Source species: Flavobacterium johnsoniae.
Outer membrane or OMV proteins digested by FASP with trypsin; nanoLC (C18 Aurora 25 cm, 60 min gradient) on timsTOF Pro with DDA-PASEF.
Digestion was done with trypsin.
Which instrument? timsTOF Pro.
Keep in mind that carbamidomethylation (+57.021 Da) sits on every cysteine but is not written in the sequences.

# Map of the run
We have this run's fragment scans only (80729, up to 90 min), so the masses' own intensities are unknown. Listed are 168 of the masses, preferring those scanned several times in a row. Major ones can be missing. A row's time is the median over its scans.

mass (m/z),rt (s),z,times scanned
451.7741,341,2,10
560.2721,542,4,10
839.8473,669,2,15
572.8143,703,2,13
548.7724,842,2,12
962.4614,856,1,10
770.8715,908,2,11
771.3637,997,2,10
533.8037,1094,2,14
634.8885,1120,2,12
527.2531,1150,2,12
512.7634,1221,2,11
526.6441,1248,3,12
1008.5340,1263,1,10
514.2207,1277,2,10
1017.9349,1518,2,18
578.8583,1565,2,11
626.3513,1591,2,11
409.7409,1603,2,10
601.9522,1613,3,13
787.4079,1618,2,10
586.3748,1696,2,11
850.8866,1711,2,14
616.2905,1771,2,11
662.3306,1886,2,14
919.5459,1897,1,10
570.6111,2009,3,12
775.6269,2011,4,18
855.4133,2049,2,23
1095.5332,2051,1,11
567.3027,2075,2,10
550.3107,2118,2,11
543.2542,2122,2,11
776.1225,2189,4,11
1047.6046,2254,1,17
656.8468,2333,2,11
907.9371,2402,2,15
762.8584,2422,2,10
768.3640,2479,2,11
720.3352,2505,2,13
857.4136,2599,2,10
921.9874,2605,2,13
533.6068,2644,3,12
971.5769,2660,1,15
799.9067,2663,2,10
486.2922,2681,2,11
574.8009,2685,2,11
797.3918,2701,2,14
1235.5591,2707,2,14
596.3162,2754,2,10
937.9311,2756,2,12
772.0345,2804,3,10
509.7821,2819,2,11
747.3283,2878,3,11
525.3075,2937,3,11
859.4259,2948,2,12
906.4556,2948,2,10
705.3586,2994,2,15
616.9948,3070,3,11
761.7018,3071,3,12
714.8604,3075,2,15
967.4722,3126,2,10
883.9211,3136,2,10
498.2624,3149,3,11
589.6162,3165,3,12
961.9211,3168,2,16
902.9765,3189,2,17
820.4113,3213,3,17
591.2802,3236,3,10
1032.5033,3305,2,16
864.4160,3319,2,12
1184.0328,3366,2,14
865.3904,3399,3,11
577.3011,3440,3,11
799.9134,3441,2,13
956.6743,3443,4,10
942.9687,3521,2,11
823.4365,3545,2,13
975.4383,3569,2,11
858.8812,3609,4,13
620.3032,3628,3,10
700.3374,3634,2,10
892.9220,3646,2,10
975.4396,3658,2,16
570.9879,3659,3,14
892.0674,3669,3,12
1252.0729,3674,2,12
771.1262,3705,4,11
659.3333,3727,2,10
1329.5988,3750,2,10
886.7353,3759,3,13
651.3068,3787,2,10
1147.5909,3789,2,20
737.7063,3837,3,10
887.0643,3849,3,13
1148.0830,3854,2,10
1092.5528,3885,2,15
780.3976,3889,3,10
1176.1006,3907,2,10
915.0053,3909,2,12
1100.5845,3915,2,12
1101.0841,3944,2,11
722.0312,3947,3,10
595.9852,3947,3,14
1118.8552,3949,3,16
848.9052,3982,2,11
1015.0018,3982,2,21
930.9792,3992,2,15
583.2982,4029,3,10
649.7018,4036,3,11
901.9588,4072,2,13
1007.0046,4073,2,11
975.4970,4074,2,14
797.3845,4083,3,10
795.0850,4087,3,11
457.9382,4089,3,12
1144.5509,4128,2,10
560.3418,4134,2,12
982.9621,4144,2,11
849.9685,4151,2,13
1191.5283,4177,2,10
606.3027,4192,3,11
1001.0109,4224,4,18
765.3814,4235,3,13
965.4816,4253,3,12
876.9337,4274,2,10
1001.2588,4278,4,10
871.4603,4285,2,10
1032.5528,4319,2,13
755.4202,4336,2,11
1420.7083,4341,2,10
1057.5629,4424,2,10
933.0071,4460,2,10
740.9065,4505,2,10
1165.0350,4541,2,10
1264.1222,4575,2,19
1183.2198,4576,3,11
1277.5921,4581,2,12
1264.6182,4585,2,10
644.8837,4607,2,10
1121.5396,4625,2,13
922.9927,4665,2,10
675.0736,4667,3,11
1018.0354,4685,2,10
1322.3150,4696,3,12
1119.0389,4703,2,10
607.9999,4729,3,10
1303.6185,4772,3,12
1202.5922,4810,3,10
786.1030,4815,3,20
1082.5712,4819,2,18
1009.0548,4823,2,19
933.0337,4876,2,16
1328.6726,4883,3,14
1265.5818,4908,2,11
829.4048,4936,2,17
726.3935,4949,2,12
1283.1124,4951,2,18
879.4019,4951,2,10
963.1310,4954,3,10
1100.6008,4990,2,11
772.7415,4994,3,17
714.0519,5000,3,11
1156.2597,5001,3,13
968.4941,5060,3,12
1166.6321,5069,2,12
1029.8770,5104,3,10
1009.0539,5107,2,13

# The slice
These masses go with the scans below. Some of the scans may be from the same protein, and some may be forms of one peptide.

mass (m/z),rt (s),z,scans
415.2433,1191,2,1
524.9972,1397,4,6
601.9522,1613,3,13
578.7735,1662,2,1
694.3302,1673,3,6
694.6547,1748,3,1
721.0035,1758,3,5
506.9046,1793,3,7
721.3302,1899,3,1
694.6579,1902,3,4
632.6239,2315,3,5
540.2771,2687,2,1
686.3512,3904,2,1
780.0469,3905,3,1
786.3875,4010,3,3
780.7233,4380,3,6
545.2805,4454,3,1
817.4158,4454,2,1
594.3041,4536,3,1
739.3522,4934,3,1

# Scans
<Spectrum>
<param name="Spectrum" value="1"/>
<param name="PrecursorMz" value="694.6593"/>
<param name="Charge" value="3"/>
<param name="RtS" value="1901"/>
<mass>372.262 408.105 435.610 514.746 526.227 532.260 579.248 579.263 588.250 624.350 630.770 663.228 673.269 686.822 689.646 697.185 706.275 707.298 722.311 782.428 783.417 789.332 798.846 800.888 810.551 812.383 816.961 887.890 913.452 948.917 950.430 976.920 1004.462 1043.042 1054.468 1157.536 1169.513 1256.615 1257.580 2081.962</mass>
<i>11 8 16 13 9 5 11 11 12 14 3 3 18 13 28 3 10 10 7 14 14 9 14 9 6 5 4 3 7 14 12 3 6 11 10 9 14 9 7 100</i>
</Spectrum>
Best match: GKDYNFTVEN[+0.9840]MSAHDKPK (probable, 90%)
Ions assigned: 372.262 (y(3)); 514.746 (y(9)(2+)); 526.227 (internal-YNFT); 579.263 (y(10)(2+)); 624.350 (y(5)); 782.428 (y(7)); 789.332 (b(14)-H2O(2+)); 800.888 (y(14)-H2O(2+)); 913.452 (y(8)); 948.917 (y(16)(2+)); 1004.462 (y(17)-NH3(2+)); 1054.468 (b(9)); 1157.536 (y(10)); 1169.513 (b(10)); 1256.615 (y(11)); 2081.962 (parent)

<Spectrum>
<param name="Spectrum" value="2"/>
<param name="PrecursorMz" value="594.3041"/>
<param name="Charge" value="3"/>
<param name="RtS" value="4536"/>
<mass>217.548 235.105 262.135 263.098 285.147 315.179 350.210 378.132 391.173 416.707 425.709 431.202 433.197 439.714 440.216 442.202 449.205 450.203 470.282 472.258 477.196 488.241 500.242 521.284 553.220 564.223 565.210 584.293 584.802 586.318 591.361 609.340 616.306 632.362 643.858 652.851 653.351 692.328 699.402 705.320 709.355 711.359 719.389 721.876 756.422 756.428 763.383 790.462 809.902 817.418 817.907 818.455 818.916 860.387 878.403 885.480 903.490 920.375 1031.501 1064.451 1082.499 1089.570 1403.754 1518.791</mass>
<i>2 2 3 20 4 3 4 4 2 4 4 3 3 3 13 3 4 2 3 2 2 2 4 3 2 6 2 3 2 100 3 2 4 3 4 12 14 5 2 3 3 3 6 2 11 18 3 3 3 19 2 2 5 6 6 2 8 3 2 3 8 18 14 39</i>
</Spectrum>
Best match: FDDVSKWFGLPNIDK (secure, 99%)
Ions assigned: 235.105 (a(2)); 262.135 (y(2)); 263.098 (b(2)); 285.147 (y(5)-NH3(2+)); 315.179 (internal-KW); 350.210 (y(6)(2+)); 378.132 (b(3)); 391.173 (internal-WFG); 439.714 (b(7)(2+)); 440.216 (internal-PNID); 449.205 (a(4)); 477.196 (b(4)); 564.223 (b(5)); 586.318 (y(5)); 609.340 (y(10)(2+)); 643.858 (y(11)-H2O(2+)); 652.851 (y(11)(2+)); 653.351 (y(11)(2+) 13C); 692.328 (b(6)); 699.402 (y(6)); 756.428 (y(7)); 817.418 (y(14)(2+)); 817.907 (b(14)(2+)); 860.387 (b(7)-H2O); 878.403 (b(7)); 885.480 (y(8)-H2O); 903.490 (y(8)); 1082.499 (b(9)); 1089.570 (y(9)); 1403.754 (y(12)); 1518.791 (y(13))

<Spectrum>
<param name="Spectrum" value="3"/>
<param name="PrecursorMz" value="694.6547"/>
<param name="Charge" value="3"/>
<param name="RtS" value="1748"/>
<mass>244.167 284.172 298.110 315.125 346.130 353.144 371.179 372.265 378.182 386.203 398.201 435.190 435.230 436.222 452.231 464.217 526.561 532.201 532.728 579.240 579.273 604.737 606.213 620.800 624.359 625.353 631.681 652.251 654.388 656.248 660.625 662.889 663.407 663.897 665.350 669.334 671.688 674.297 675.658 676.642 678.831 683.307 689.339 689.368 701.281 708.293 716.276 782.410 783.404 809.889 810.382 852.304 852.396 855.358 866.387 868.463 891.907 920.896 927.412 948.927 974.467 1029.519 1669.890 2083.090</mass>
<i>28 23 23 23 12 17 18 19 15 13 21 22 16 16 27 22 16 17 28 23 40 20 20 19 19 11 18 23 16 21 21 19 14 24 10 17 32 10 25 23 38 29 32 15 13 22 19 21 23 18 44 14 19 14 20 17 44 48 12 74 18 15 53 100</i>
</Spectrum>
The same precursor as scan 1, but 3 min earlier. A modification may sit on another residue here, which would move the fragments between the two sites. Recurring here: scan 1's y(3), y(5), y(7) and y(16)(2+).
Best match: GKDYN[+0.9840]FTVENMSAHDKPK (uncertain, 55%)
Ions assigned: 244.167 (y(2)); 372.265 (y(3)); 436.222 (a(4)); 464.217 (b(4)); 579.240 (b(5)); 624.359 (y(5)); 675.658 (y(17)(3+)); 678.831 (y(12)(2+)); 708.293 (b(6)-H2O); 782.410 (y(7)); 809.889 (y(14)(2+)); 948.927 (y(16)(2+))

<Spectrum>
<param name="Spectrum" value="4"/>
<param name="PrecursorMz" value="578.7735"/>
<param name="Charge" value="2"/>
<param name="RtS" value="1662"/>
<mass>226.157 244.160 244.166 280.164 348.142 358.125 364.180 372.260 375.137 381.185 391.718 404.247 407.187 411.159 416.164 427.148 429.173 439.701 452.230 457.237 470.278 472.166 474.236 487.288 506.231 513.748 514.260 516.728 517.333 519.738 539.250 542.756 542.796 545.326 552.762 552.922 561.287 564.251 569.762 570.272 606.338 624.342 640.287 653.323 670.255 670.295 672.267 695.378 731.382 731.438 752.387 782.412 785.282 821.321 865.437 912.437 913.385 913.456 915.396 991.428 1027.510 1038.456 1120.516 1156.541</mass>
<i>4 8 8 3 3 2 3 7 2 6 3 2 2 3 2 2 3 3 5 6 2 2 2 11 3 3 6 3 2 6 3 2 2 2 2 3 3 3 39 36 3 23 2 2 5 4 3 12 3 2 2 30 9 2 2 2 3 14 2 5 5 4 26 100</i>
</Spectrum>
Against scan 1, this peptide measures about 925.42 Da lighter. The peaks in common include that scan's y(3), y(5), y(7) and y(8).
Best match: ENMSAHDKPK (secure, 99%)
Ions assigned: 226.157 (y(2)-H2O); 244.166 (y(2)); 372.260 (y(3)); 375.137 (b(3)); 391.718 (y(7)(2+)); 411.159 (internal-SAHD); 457.237 (y(8)(2+)); 487.288 (y(4)); 514.260 (y(9)(2+)); 569.762 (parent-H2O(2+)); 570.272 (parent-NH3(2+)); 606.338 (y(5)-H2O); 624.342 (y(5)); 670.255 (b(6)); 695.378 (y(6)); 782.412 (y(7)); 785.282 (b(7)); 913.385 (b(8)); 913.456 (y(8)); 1027.510 (y(9)); 1156.541 (parent)

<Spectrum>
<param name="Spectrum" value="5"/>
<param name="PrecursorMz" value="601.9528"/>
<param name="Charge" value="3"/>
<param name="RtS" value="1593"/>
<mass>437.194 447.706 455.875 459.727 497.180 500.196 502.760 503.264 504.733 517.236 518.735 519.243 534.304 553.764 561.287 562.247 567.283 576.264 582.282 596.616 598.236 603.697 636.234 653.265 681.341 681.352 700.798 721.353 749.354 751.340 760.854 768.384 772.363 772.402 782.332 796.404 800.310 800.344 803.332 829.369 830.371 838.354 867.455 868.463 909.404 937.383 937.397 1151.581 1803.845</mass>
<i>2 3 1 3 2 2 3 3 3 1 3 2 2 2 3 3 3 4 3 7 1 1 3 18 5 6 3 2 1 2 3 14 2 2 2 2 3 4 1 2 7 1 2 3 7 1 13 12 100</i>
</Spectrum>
Best match: ERHDDFHVSGYGVSAK (probable, 90%)
Ions assigned: 502.760 (y(10)(2+)); 503.264 (y(10)(2+) 13C); 518.735 (b(8)(2+)); 562.247 (b(9)(2+)); 567.283 (y(11)-H2O(2+)); 636.234 (b(5)-NH3); 653.265 (b(5)); 681.352 (y(7)); 700.798 (b(12)(2+)); 751.340 (y(14)-NH3(2+)); 768.384 (y(8)); 782.332 (b(6)-H2O); 800.344 (b(6)); 829.369 (b(15)(2+)); 867.455 (y(9)); 937.397 (b(7)); 1151.581 (y(11)); 1803.845 (parent)

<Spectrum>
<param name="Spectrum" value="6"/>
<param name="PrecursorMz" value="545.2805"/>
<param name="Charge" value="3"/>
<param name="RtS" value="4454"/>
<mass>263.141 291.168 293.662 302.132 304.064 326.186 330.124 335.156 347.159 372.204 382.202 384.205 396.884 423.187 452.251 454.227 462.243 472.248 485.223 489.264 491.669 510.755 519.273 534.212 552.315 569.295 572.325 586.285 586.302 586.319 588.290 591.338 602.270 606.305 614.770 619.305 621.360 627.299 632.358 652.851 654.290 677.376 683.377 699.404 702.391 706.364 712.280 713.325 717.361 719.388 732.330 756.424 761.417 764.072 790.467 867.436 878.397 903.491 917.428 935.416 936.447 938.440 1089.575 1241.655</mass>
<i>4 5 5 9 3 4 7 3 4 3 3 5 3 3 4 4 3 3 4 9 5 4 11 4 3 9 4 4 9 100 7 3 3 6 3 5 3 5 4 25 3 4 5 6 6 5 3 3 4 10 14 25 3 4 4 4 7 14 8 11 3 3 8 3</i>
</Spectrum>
Against scan 2, the neutral mass is about 147.07 Da lighter. Recurring here: that scan's y(5), y(6), y(7), y(8), y(9) and y(11)(2+). Moved by the same mass: that scan's b(4) to 330.124 (b(3) here), b(9) to 935.416 (b(8) here).
Best match: DDVSKWFGLPNIDK (secure, 99%)
Ions assigned: 293.662 (y(5)(2+)); 302.132 (a(3)); 330.124 (b(3)); 452.251 (y(8)(2+)); 472.248 (y(4)-NH3); 489.264 (y(4)); 519.273 (internal-KWFG); 569.295 (y(5)-NH3); 586.319 (y(5)); 652.851 (y(11)(2+)); 699.404 (y(6)); 702.391 (y(12)(2+)); 713.325 (b(6)-H2O); 756.424 (y(7)); 878.397 (b(7)); 903.491 (y(8)); 917.428 (b(8)-H2O); 935.416 (b(8)); 1089.575 (y(9))

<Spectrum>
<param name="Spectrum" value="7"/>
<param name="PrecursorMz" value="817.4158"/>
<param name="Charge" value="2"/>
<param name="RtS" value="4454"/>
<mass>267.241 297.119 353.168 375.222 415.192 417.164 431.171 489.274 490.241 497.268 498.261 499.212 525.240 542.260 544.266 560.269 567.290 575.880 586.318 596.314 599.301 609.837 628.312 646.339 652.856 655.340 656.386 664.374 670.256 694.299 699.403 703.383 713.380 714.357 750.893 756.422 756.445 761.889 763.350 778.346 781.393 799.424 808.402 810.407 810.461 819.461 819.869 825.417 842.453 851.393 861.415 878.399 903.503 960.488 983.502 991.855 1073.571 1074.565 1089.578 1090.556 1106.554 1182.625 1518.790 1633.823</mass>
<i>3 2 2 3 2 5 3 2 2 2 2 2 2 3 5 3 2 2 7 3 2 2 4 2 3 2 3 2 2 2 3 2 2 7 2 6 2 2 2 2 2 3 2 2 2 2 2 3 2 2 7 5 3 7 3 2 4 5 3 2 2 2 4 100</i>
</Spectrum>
The same neutral mass as scan 6, at another charge and at about the same time. The peaks in common include scan 6's b(7), y(4), y(5), y(6), y(7), y(8), y(9) and y(11)(2+).
Best match: DDVSKWFGLPNIDK (secure, 99%)
Ions assigned: 375.222 (y(3)); 417.164 (b(4)); 489.274 (y(4)); 586.318 (y(5)); 652.856 (y(11)(2+)); 699.403 (y(6)); 750.893 (y(13)-H2O(2+)); 756.422 (y(7)); 808.402 (parent-H2O(2+)); 878.399 (b(7)); 903.503 (y(8)); 1089.578 (y(9)); 1518.790 (y(13)); 1633.823 (parent)

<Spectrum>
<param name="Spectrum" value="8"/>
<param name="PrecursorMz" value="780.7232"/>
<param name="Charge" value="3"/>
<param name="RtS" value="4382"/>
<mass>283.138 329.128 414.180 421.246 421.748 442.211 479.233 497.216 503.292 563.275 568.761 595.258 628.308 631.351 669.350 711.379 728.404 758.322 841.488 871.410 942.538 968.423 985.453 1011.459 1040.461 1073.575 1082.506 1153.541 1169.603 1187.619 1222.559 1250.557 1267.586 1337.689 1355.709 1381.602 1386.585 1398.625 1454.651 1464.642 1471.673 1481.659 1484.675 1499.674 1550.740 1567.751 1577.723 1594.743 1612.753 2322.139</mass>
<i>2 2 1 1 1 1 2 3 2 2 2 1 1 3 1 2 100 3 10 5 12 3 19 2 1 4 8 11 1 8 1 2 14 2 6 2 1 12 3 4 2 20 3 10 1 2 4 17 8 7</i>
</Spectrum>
Best match: GWHVDYINPANMTIPQTNLR (secure, 99%)
Ions assigned: 283.138 (internal-NPA); 414.180 (internal-PANM); 421.246 (y(7)(2+)); 421.748 (y(7)(2+) 13C); 503.292 (y(4)); 568.761 (b(10)-NH3(2+)); 595.258 (b(5)); 628.308 (internal-PANMTI); 631.351 (y(5)); 669.350 (y(12)-H2O(2+)); 711.379 (y(6)-NH3); 728.404 (y(6)); 758.322 (b(6)); 841.488 (y(7)); 871.410 (b(7)); 942.538 (y(8)); 968.423 (b(8)-NH3); 985.453 (b(8)); 1073.575 (y(9)); 1082.506 (b(9)); 1153.541 (b(10)); 1169.603 (y(10)-H2O); 1187.619 (y(10)); 1250.557 (b(11)-NH3); 1267.586 (b(11)); 1337.689 (y(12)-H2O); 1355.709 (y(12)); 1381.602 (b(12)-NH3); 1398.625 (b(12)); 1471.673 (a(13)); 1481.659 (b(13)-H2O); 1499.674 (b(13)); 1594.743 (b(14)-H2O); 1612.753 (b(14))

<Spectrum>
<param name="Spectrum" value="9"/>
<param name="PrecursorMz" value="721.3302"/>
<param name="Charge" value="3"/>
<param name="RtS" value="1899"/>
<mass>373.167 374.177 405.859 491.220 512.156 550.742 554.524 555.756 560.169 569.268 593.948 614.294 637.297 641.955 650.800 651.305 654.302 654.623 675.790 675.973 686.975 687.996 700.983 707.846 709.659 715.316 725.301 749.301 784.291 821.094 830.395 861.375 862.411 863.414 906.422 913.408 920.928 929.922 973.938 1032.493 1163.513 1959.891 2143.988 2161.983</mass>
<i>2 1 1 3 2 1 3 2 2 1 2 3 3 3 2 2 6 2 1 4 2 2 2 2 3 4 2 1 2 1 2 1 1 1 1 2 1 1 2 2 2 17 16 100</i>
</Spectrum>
Best match: TTTSNEDKASQHFTYFQ[+0.9840]R (favoured, 75%)
Ions assigned: 373.167 (b(4)-H2O); 555.756 (y(8)-NH3(2+)); 614.294 (y(4)); 650.800 (b(12)(2+)); 651.305 (b(12)(2+) 13C); 715.316 (parent-H2O(3+)); 749.301 (b(7)); 862.411 (y(6)); 920.928 (b(16)-H2O(2+)); 929.922 (b(16)(2+)); 1163.513 (b(11)); 1959.891 (y(16)); 2161.983 (parent)

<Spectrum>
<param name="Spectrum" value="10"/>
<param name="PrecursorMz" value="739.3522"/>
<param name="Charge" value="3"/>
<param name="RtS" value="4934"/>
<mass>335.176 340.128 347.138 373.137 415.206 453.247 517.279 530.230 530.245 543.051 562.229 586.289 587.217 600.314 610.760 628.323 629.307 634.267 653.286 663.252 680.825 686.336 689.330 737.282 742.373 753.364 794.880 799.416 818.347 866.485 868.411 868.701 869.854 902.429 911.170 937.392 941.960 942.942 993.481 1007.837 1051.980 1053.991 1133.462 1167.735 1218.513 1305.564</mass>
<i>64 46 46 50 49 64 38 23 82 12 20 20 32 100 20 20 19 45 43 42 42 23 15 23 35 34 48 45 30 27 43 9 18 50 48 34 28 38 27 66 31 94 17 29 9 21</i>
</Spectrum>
Best match: LGYFFSDHYSVTIGVDHMK (secure, 99%)
Ions assigned: 340.128 (internal-SDH); 415.206 (y(3)); 530.245 (y(4)); 628.323 (b(5)); 629.307 (y(5)); 686.336 (y(6)); 794.880 (y(14)(2+)); 799.416 (y(7)); 868.411 (y(15)(2+)); 941.960 (y(16)(2+)); 1051.980 (y(18)(2+))

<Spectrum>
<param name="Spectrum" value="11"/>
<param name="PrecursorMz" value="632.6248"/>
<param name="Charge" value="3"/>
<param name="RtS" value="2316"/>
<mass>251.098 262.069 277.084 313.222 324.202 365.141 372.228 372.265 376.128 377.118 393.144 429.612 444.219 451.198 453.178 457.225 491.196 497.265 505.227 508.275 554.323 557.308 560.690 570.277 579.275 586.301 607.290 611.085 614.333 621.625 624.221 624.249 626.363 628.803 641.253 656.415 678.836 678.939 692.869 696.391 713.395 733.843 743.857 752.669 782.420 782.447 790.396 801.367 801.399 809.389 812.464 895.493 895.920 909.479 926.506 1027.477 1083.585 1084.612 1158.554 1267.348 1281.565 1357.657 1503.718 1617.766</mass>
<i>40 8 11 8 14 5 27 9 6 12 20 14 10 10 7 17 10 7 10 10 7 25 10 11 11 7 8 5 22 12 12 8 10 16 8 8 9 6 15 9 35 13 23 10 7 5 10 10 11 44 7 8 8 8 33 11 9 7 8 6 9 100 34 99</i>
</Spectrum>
Best match: DYNFTVENMSAHDKPK (probable, 90%)
Ions assigned: 251.098 (a(2)); 365.141 (a(3)); 372.265 (y(3)); 393.144 (b(3)); 457.225 (y(8)(2+)); 624.221 (b(5)-NH3); 641.253 (b(5)); 678.836 (y(12)(2+)); 743.857 (y(13)-NH3(2+)); 782.420 (y(7)); 809.389 (y(14)(2+)); 1503.718 (y(13)); 1617.766 (y(14))

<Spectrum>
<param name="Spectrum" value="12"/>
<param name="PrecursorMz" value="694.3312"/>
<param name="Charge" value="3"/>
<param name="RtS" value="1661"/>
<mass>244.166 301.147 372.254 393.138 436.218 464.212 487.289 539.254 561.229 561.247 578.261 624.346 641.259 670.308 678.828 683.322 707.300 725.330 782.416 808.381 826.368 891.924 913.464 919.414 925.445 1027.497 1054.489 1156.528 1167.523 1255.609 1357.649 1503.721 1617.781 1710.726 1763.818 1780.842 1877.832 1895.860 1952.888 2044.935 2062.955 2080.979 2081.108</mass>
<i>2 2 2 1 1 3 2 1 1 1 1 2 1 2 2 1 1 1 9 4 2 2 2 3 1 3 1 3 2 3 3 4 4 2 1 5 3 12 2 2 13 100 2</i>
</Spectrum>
Against scan 1, this peptide measures about 0.98 Da lighter. The peaks in common include that scan's b(9), y(3), y(5), y(7) and y(8). Shifted by that mass: scan 1's y(10) to 1156.528, y(11) to 1255.609.
Best match: GKDYNFTVENMSAHDKPK (secure, 99%)
Ions assigned: 244.166 (y(2)); 301.147 (b(3)); 372.254 (y(3)); 393.138 (internal-DYN); 436.218 (a(4)); 464.212 (b(4)); 487.289 (y(4)); 561.229 (b(5)-NH3); 578.261 (b(5)); 624.346 (y(5)); 670.308 (y(12)-NH3(2+)); 678.828 (y(12)(2+)); 725.330 (b(6)); 782.416 (y(7)); 826.368 (b(7)); 913.464 (y(8)); 919.414 (b(16)(2+)); 925.445 (b(8)); 1027.497 (y(9)); 1054.489 (b(9)); 1156.528 (y(10)); 1255.609 (y(11)); 1503.721 (y(13)); 1617.781 (y(14)); 1763.818 (y(15)-NH3); 1780.842 (y(15)); 1877.832 (y(16)-H2O); 1895.860 (y(16)); 2080.979 (parent)

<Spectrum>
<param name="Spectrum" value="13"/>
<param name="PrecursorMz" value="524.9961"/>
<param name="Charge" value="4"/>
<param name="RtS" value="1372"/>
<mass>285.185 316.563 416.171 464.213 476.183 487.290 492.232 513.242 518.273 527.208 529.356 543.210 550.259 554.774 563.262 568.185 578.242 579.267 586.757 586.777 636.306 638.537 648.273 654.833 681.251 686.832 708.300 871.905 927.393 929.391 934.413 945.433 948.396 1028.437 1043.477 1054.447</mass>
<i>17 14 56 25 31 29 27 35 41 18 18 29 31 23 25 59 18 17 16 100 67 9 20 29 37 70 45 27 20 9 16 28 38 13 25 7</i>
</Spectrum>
Against scan 12, this peptide measures about 15.98 Da heavier. Recurring here: scan 12's b(4) and y(4). Moved by the same mass, divided by the ion's charge: scan 12's b(16)(2+) to 927.393, y(9) to 1043.477, y(12)(2+) to 686.832.
Best match: GKDYNFTVENM[+15.9949]SAHDKPK (probable, 90%)
Ions assigned: 464.213 (b(4)); 487.290 (y(4)); 513.242 (y(9)-H2O(2+)); 554.774 (y(10)-CH4SO(2+)); 586.777 (y(10)(2+)); 636.306 (y(11)(2+)); 654.833 (y(12)-CH4SO(2+)); 686.832 (y(12)(2+)); 708.300 (b(6)-NH3); 927.393 (b(16)(2+)); 1043.477 (y(9))

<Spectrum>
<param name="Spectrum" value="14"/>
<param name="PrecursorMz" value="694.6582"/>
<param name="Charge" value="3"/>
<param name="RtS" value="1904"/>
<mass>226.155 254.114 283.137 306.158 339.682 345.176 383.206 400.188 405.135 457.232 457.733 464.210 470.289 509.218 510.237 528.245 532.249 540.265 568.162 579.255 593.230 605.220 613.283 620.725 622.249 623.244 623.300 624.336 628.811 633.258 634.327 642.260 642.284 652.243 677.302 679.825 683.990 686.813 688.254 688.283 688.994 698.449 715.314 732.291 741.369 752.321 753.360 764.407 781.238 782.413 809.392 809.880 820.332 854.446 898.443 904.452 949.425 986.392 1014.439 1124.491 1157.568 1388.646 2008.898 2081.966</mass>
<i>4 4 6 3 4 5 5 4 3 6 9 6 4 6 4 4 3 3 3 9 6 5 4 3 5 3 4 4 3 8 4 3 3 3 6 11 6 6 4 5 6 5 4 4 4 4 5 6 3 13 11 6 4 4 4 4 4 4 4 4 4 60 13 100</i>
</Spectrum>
Best match: GKDYNFTVEN[+0.9840]MSAHDKPK (uncertain, 50%) / GKDYN[+0.9840]FTVENMSAHDKPK (outside chance, 25%)
Ions assigned for the leading candidate: 226.155 (y(2)-H2O); 283.137 (b(3)-H2O); 339.682 (y(6)-NH3(2+)); 457.232 (y(8)(2+)); 464.210 (b(4)); 579.255 (y(10)(2+)); 624.336 (y(5)); 628.811 (y(11)(2+)); 642.260 (b(11)-NH3(2+)); 688.994 (parent-NH3(3+)); 764.407 (y(7)-H2O); 782.413 (y(7)); 809.880 (y(14)(2+)); 2081.966 (parent)

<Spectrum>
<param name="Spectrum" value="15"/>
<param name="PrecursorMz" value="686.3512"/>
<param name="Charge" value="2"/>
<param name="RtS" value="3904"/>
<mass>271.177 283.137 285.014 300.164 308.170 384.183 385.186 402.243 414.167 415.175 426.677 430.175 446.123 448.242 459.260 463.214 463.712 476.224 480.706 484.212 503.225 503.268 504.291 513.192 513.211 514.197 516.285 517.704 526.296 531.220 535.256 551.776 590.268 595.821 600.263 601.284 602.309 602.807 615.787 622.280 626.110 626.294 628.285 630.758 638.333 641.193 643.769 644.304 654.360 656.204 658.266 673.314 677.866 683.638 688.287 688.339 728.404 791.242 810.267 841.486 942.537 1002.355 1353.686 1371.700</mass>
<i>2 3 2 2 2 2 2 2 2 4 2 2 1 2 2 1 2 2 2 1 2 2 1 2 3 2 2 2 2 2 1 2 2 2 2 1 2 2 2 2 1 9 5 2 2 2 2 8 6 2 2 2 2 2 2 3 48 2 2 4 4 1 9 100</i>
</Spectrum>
Compared with scan 8, the neutral mass is about 968.46 Da lighter. Recurring here: that scan's y(6), y(7) and y(8). Shifted by that mass: that scan's b(12) to 430.175 (b(4) here), b(13) to 531.220 (b(5) here), b(14) to 644.304 (b(6) here).
Best match: PANM[+15.9949]TIPQTNLR (probable, 90%)
Ions assigned: 271.177 (y(2)-NH3); 283.137 (b(3)); 402.243 (y(3)); 430.175 (b(4)); 503.225 (a(5)); 513.211 (b(5)-H2O); 514.197 (b(5)-NH3); 531.220 (b(5)); 602.309 (y(10)(2+)); 602.807 (y(10)(2+) 13C); 626.294 (b(6)-H2O); 644.304 (b(6)); 728.404 (y(6)); 841.486 (y(7)); 942.537 (y(8)); 1371.700 (parent)

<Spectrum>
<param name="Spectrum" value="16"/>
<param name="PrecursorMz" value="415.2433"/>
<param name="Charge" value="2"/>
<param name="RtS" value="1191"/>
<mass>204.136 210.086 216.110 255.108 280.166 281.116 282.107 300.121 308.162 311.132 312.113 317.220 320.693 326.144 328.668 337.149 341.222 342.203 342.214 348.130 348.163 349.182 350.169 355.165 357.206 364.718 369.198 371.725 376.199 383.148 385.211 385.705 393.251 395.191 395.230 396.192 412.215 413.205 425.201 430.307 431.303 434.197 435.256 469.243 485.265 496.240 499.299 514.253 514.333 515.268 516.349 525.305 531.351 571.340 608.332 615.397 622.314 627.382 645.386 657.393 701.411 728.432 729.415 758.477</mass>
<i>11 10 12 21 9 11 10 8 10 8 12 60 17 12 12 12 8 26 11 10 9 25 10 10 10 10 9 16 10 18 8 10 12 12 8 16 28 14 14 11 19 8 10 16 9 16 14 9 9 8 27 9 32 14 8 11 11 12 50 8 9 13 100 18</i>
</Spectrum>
Best match: TNT[-18.0106]TLLGK (favoured, 65%) / T[-18.0106]NTTLLGK (outside chance, 15%)
Ions assigned for the leading candidate: 204.136 (y(2)); 282.107 (b(3)-NH3); 317.220 (y(3)); 364.718 (y(7)(2+)); 430.307 (y(4)); 496.240 (b(5)-NH3); 514.333 (y(5)-NH3); 531.351 (y(5)); 608.332 (b(6)-H2O); 728.432 (y(7))

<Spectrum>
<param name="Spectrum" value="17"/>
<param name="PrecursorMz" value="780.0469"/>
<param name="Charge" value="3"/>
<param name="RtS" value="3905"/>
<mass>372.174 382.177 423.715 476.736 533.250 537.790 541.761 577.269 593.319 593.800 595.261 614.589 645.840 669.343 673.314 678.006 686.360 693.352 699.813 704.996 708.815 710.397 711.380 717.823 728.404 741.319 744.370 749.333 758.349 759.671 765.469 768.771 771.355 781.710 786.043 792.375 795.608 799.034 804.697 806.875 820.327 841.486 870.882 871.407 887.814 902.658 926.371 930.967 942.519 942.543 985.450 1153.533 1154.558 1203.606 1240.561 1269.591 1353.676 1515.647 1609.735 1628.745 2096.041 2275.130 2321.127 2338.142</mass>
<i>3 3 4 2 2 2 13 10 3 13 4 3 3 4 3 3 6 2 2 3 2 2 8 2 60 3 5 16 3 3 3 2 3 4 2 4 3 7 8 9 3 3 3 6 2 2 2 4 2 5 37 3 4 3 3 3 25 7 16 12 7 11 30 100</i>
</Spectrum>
Best match: GWHVDYINPANM[+15.9949]T[-18.0106]IPQTNLR (outside chance, 25%)
Ions assigned: 533.250 (b(9)-NH3(2+)); 541.761 (b(9)(2+)); 577.269 (b(10)(2+)); 595.261 (b(5)); 710.397 (y(6)-H2O); 711.380 (y(6)-NH3); 728.404 (y(6)); 749.333 (b(13)(2+)); 841.486 (y(7)); 871.407 (b(7)); 985.450 (b(8)); 1153.533 (b(10)); 1353.676 (y(12)); 2338.142 (parent)

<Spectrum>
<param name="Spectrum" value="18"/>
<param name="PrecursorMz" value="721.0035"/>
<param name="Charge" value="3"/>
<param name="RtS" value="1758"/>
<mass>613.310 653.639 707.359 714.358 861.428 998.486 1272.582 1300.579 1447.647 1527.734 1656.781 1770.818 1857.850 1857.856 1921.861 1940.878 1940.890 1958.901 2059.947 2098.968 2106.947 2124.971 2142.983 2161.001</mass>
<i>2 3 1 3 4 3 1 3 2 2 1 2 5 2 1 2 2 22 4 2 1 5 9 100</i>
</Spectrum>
Best match: TTTSNEDKASQHFTYFQR (secure, 99%)
Ions assigned: 613.310 (y(4)); 653.639 (y(16)(3+)); 714.358 (y(5)); 861.428 (y(6)); 998.486 (y(7)); 1272.582 (a(12)); 1300.579 (b(12)); 1447.647 (b(13)); 1527.734 (y(12)); 1656.781 (y(13)); 1770.818 (y(14)); 1857.850 (y(15)); 1940.890 (y(16)-H2O); 1958.901 (y(16)); 2059.947 (y(17)); 2161.001 (parent)

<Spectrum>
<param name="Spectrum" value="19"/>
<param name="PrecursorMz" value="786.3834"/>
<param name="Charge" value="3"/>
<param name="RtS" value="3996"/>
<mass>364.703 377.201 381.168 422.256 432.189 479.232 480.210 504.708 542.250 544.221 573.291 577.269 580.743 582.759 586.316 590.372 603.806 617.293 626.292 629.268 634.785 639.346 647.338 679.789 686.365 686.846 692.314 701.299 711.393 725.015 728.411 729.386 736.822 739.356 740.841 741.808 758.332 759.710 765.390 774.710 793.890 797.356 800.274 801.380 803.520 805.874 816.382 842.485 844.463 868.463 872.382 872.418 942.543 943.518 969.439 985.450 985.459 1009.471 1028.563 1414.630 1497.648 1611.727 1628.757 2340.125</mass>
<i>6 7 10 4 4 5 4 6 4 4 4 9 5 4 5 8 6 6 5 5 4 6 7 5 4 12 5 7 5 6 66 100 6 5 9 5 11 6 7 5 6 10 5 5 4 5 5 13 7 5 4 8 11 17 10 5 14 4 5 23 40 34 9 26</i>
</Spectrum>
Best match: GWHVDYINPANM[+15.9949]TIPQTN[+0.9840]LR (uncertain, 45%) / GWHVDYINPANM[+15.9949]TIPQ[+0.9840]TNLR (uncertain, 40%)
Ions assigned for the leading candidate: 381.168 (b(3)); 577.269 (b(10)(2+)); 686.846 (y(12)(2+)); 729.386 (y(6)); 758.332 (b(6)); 805.874 (b(14)-H2O(2+)); 842.485 (y(7)); 943.518 (y(8)); 969.439 (b(17)-NH3(2+)); 985.450 (b(8)); 1414.630 (b(12)); 1497.648 (b(13)-H2O); 1611.727 (b(14)-NH3); 1628.757 (b(14))

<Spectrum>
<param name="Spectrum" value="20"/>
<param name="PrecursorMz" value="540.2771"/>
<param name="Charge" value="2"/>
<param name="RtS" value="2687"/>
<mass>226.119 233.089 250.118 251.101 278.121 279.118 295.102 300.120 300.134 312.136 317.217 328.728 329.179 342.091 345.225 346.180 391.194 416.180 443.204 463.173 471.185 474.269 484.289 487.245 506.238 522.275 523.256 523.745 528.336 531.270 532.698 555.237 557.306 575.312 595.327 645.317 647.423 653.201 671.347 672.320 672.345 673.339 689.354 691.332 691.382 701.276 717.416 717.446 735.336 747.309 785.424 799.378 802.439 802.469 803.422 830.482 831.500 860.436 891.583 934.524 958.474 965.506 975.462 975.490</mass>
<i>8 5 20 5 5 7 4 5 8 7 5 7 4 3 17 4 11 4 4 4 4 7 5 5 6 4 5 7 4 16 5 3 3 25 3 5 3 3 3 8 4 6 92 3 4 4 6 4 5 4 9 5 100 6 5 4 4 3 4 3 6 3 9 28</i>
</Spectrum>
Best match: NYINTEVAR (secure, 99%)
Ions assigned: 250.118 (a(2)); 329.179 (internal-INT); 345.225 (y(3)); 391.194 (b(3)); 474.269 (y(4)); 531.270 (parent-H2O(2+)); 557.306 (y(5)-H2O); 575.312 (y(5)); 671.347 (y(6)-H2O); 672.320 (y(6)-NH3); 689.354 (y(6)); 735.336 (b(6)); 785.424 (y(7)-NH3); 802.439 (y(7)); 965.506 (y(8))

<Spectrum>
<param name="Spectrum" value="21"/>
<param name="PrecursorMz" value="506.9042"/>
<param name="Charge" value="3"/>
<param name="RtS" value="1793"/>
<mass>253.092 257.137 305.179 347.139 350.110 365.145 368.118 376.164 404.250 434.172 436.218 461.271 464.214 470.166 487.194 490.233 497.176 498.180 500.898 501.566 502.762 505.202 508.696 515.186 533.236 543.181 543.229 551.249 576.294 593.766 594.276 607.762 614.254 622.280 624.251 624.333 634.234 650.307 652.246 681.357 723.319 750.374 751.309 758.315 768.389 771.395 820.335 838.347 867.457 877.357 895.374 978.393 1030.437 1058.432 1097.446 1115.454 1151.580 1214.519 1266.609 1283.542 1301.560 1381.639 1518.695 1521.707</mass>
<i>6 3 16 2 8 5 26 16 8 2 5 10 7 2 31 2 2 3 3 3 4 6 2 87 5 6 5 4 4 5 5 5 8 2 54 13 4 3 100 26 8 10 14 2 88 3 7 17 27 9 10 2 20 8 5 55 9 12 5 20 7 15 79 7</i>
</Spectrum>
Against scan 5, the neutral mass is about 285.15 Da lighter. Shared peaks include that scan's y(7), y(8), y(9), y(10)(2+) and y(11). Moved by the same mass, divided by the ion's charge: that scan's b(5) to 368.118 (b(3) here), b(6) to 515.186 (b(4) here), b(7) to 652.246 (b(5) here), b(8)(2+) to 376.164 (b(6)(2+) here).
Best match: HDDFHVSGYGVSAK (secure, 99%)
Ions assigned: 253.092 (b(2)); 305.179 (y(3)); 350.110 (b(3)-H2O); 365.145 (internal-SGYG); 368.118 (b(3)); 376.164 (b(6)(2+)); 404.250 (y(4)); 461.271 (y(5)); 487.194 (a(4)); 497.176 (b(4)-H2O); 500.898 (parent-H2O(3+)); 502.762 (y(10)(2+)); 515.186 (b(4)); 576.294 (y(11)(2+)); 607.762 (b(11)(2+)); 624.251 (a(5)); 624.333 (y(6)); 634.234 (b(5)-H2O); 652.246 (b(5)); 681.357 (y(7)); 723.319 (a(6)); 750.374 (y(8)-H2O); 751.309 (b(6)); 768.389 (y(8)); 820.335 (b(7)-H2O); 838.347 (b(7)); 867.457 (y(9)); 877.357 (b(8)-H2O); 895.374 (b(8)); 1030.437 (a(9)); 1058.432 (b(9)); 1097.446 (b(10)-H2O); 1115.454 (b(10)); 1151.580 (y(11)); 1214.519 (b(11)); 1266.609 (y(12)); 1283.542 (b(12)-H2O); 1301.560 (b(12)); 1381.639 (y(13)); 1518.695 (parent)

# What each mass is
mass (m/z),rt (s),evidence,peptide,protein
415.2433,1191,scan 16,TNT[-18.0106]TLLGK (uncertain),"Outermembrane protein (A0A1M5M656), if the peptide is right"
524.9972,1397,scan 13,GKDYNFTVENM[+15.9949]SAHDKPK,Outermembrane protein (A0A1M5M656)
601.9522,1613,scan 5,ERHDDFHVSGYGVSAK,Outermembrane protein (A0A1M5M656)
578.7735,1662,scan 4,ENMSAHDKPK,Outermembrane protein (A0A1M5M656)
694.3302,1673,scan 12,GKDYNFTVENMSAHDKPK,Outermembrane protein (A0A1M5M656)
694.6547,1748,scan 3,GKDYN[+0.9840]FTVENMSAHDKPK (uncertain),"Outermembrane protein (A0A1M5M656), if the peptide is right"
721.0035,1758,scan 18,TTTSNEDKASQHFTYFQR,Outermembrane protein (A0A1M5M656)
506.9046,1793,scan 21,HDDFHVSGYGVSAK,Outermembrane protein (A0A1M5M656)
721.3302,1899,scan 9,TTTSNEDKASQHFTYFQ[+0.9840]R (uncertain),"Outermembrane protein (A0A1M5M656), if the peptide is right"
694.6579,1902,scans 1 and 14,GKDYNFTVEN[+0.9840]MSAHDKPK,Outermembrane protein (A0A1M5M656)
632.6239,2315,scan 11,DYNFTVENMSAHDKPK,Outermembrane protein (A0A1M5M656)
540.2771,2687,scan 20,NYINTEVAR,Outermembrane protein (A0A1M5M656)
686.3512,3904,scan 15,PANM[+15.9949]TIPQTNLR,Outermembrane protein (A0A1M5M656)
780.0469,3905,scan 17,GWHVDYINPANM[+15.9949]T[-18.0106]IPQTNLR (only a guess),"Outermembrane protein (A0A1M5M656), if the peptide is right"
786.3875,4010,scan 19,GWHVDYINPANM[+15.9949]TIPQTN[+0.9840]LR (site uncertain),Outermembrane protein (A0A1M5M656)
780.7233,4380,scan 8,GWHVDYINPANMTIPQTNLR,Outermembrane protein (A0A1M5M656)
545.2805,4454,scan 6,DDVSKWFGLPNIDK,Outermembrane protein (A0A1M5M656)
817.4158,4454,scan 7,DDVSKWFGLPNIDK,Outermembrane protein (A0A1M5M656)
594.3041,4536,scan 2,FDDVSKWFGLPNIDK,Outermembrane protein (A0A1M5M656)
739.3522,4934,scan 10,LGYFFSDHYSVTIGVDHMK,Outermembrane protein (A0A1M5M656)

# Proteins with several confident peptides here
- Scans 1, 2, 4, 5, 6, 7, 8, 10, 11, 12, 13, 15, 18, 19, 20 and 21: 12 peptides of Outermembrane protein (SAMN05444388_10461, A0A1M5M656). These scans cover residues 56-112, 181-204, 230-245 and 274-291 of its 301 residues. Scans 3, 9, 14, 16 and 17 may belong here too.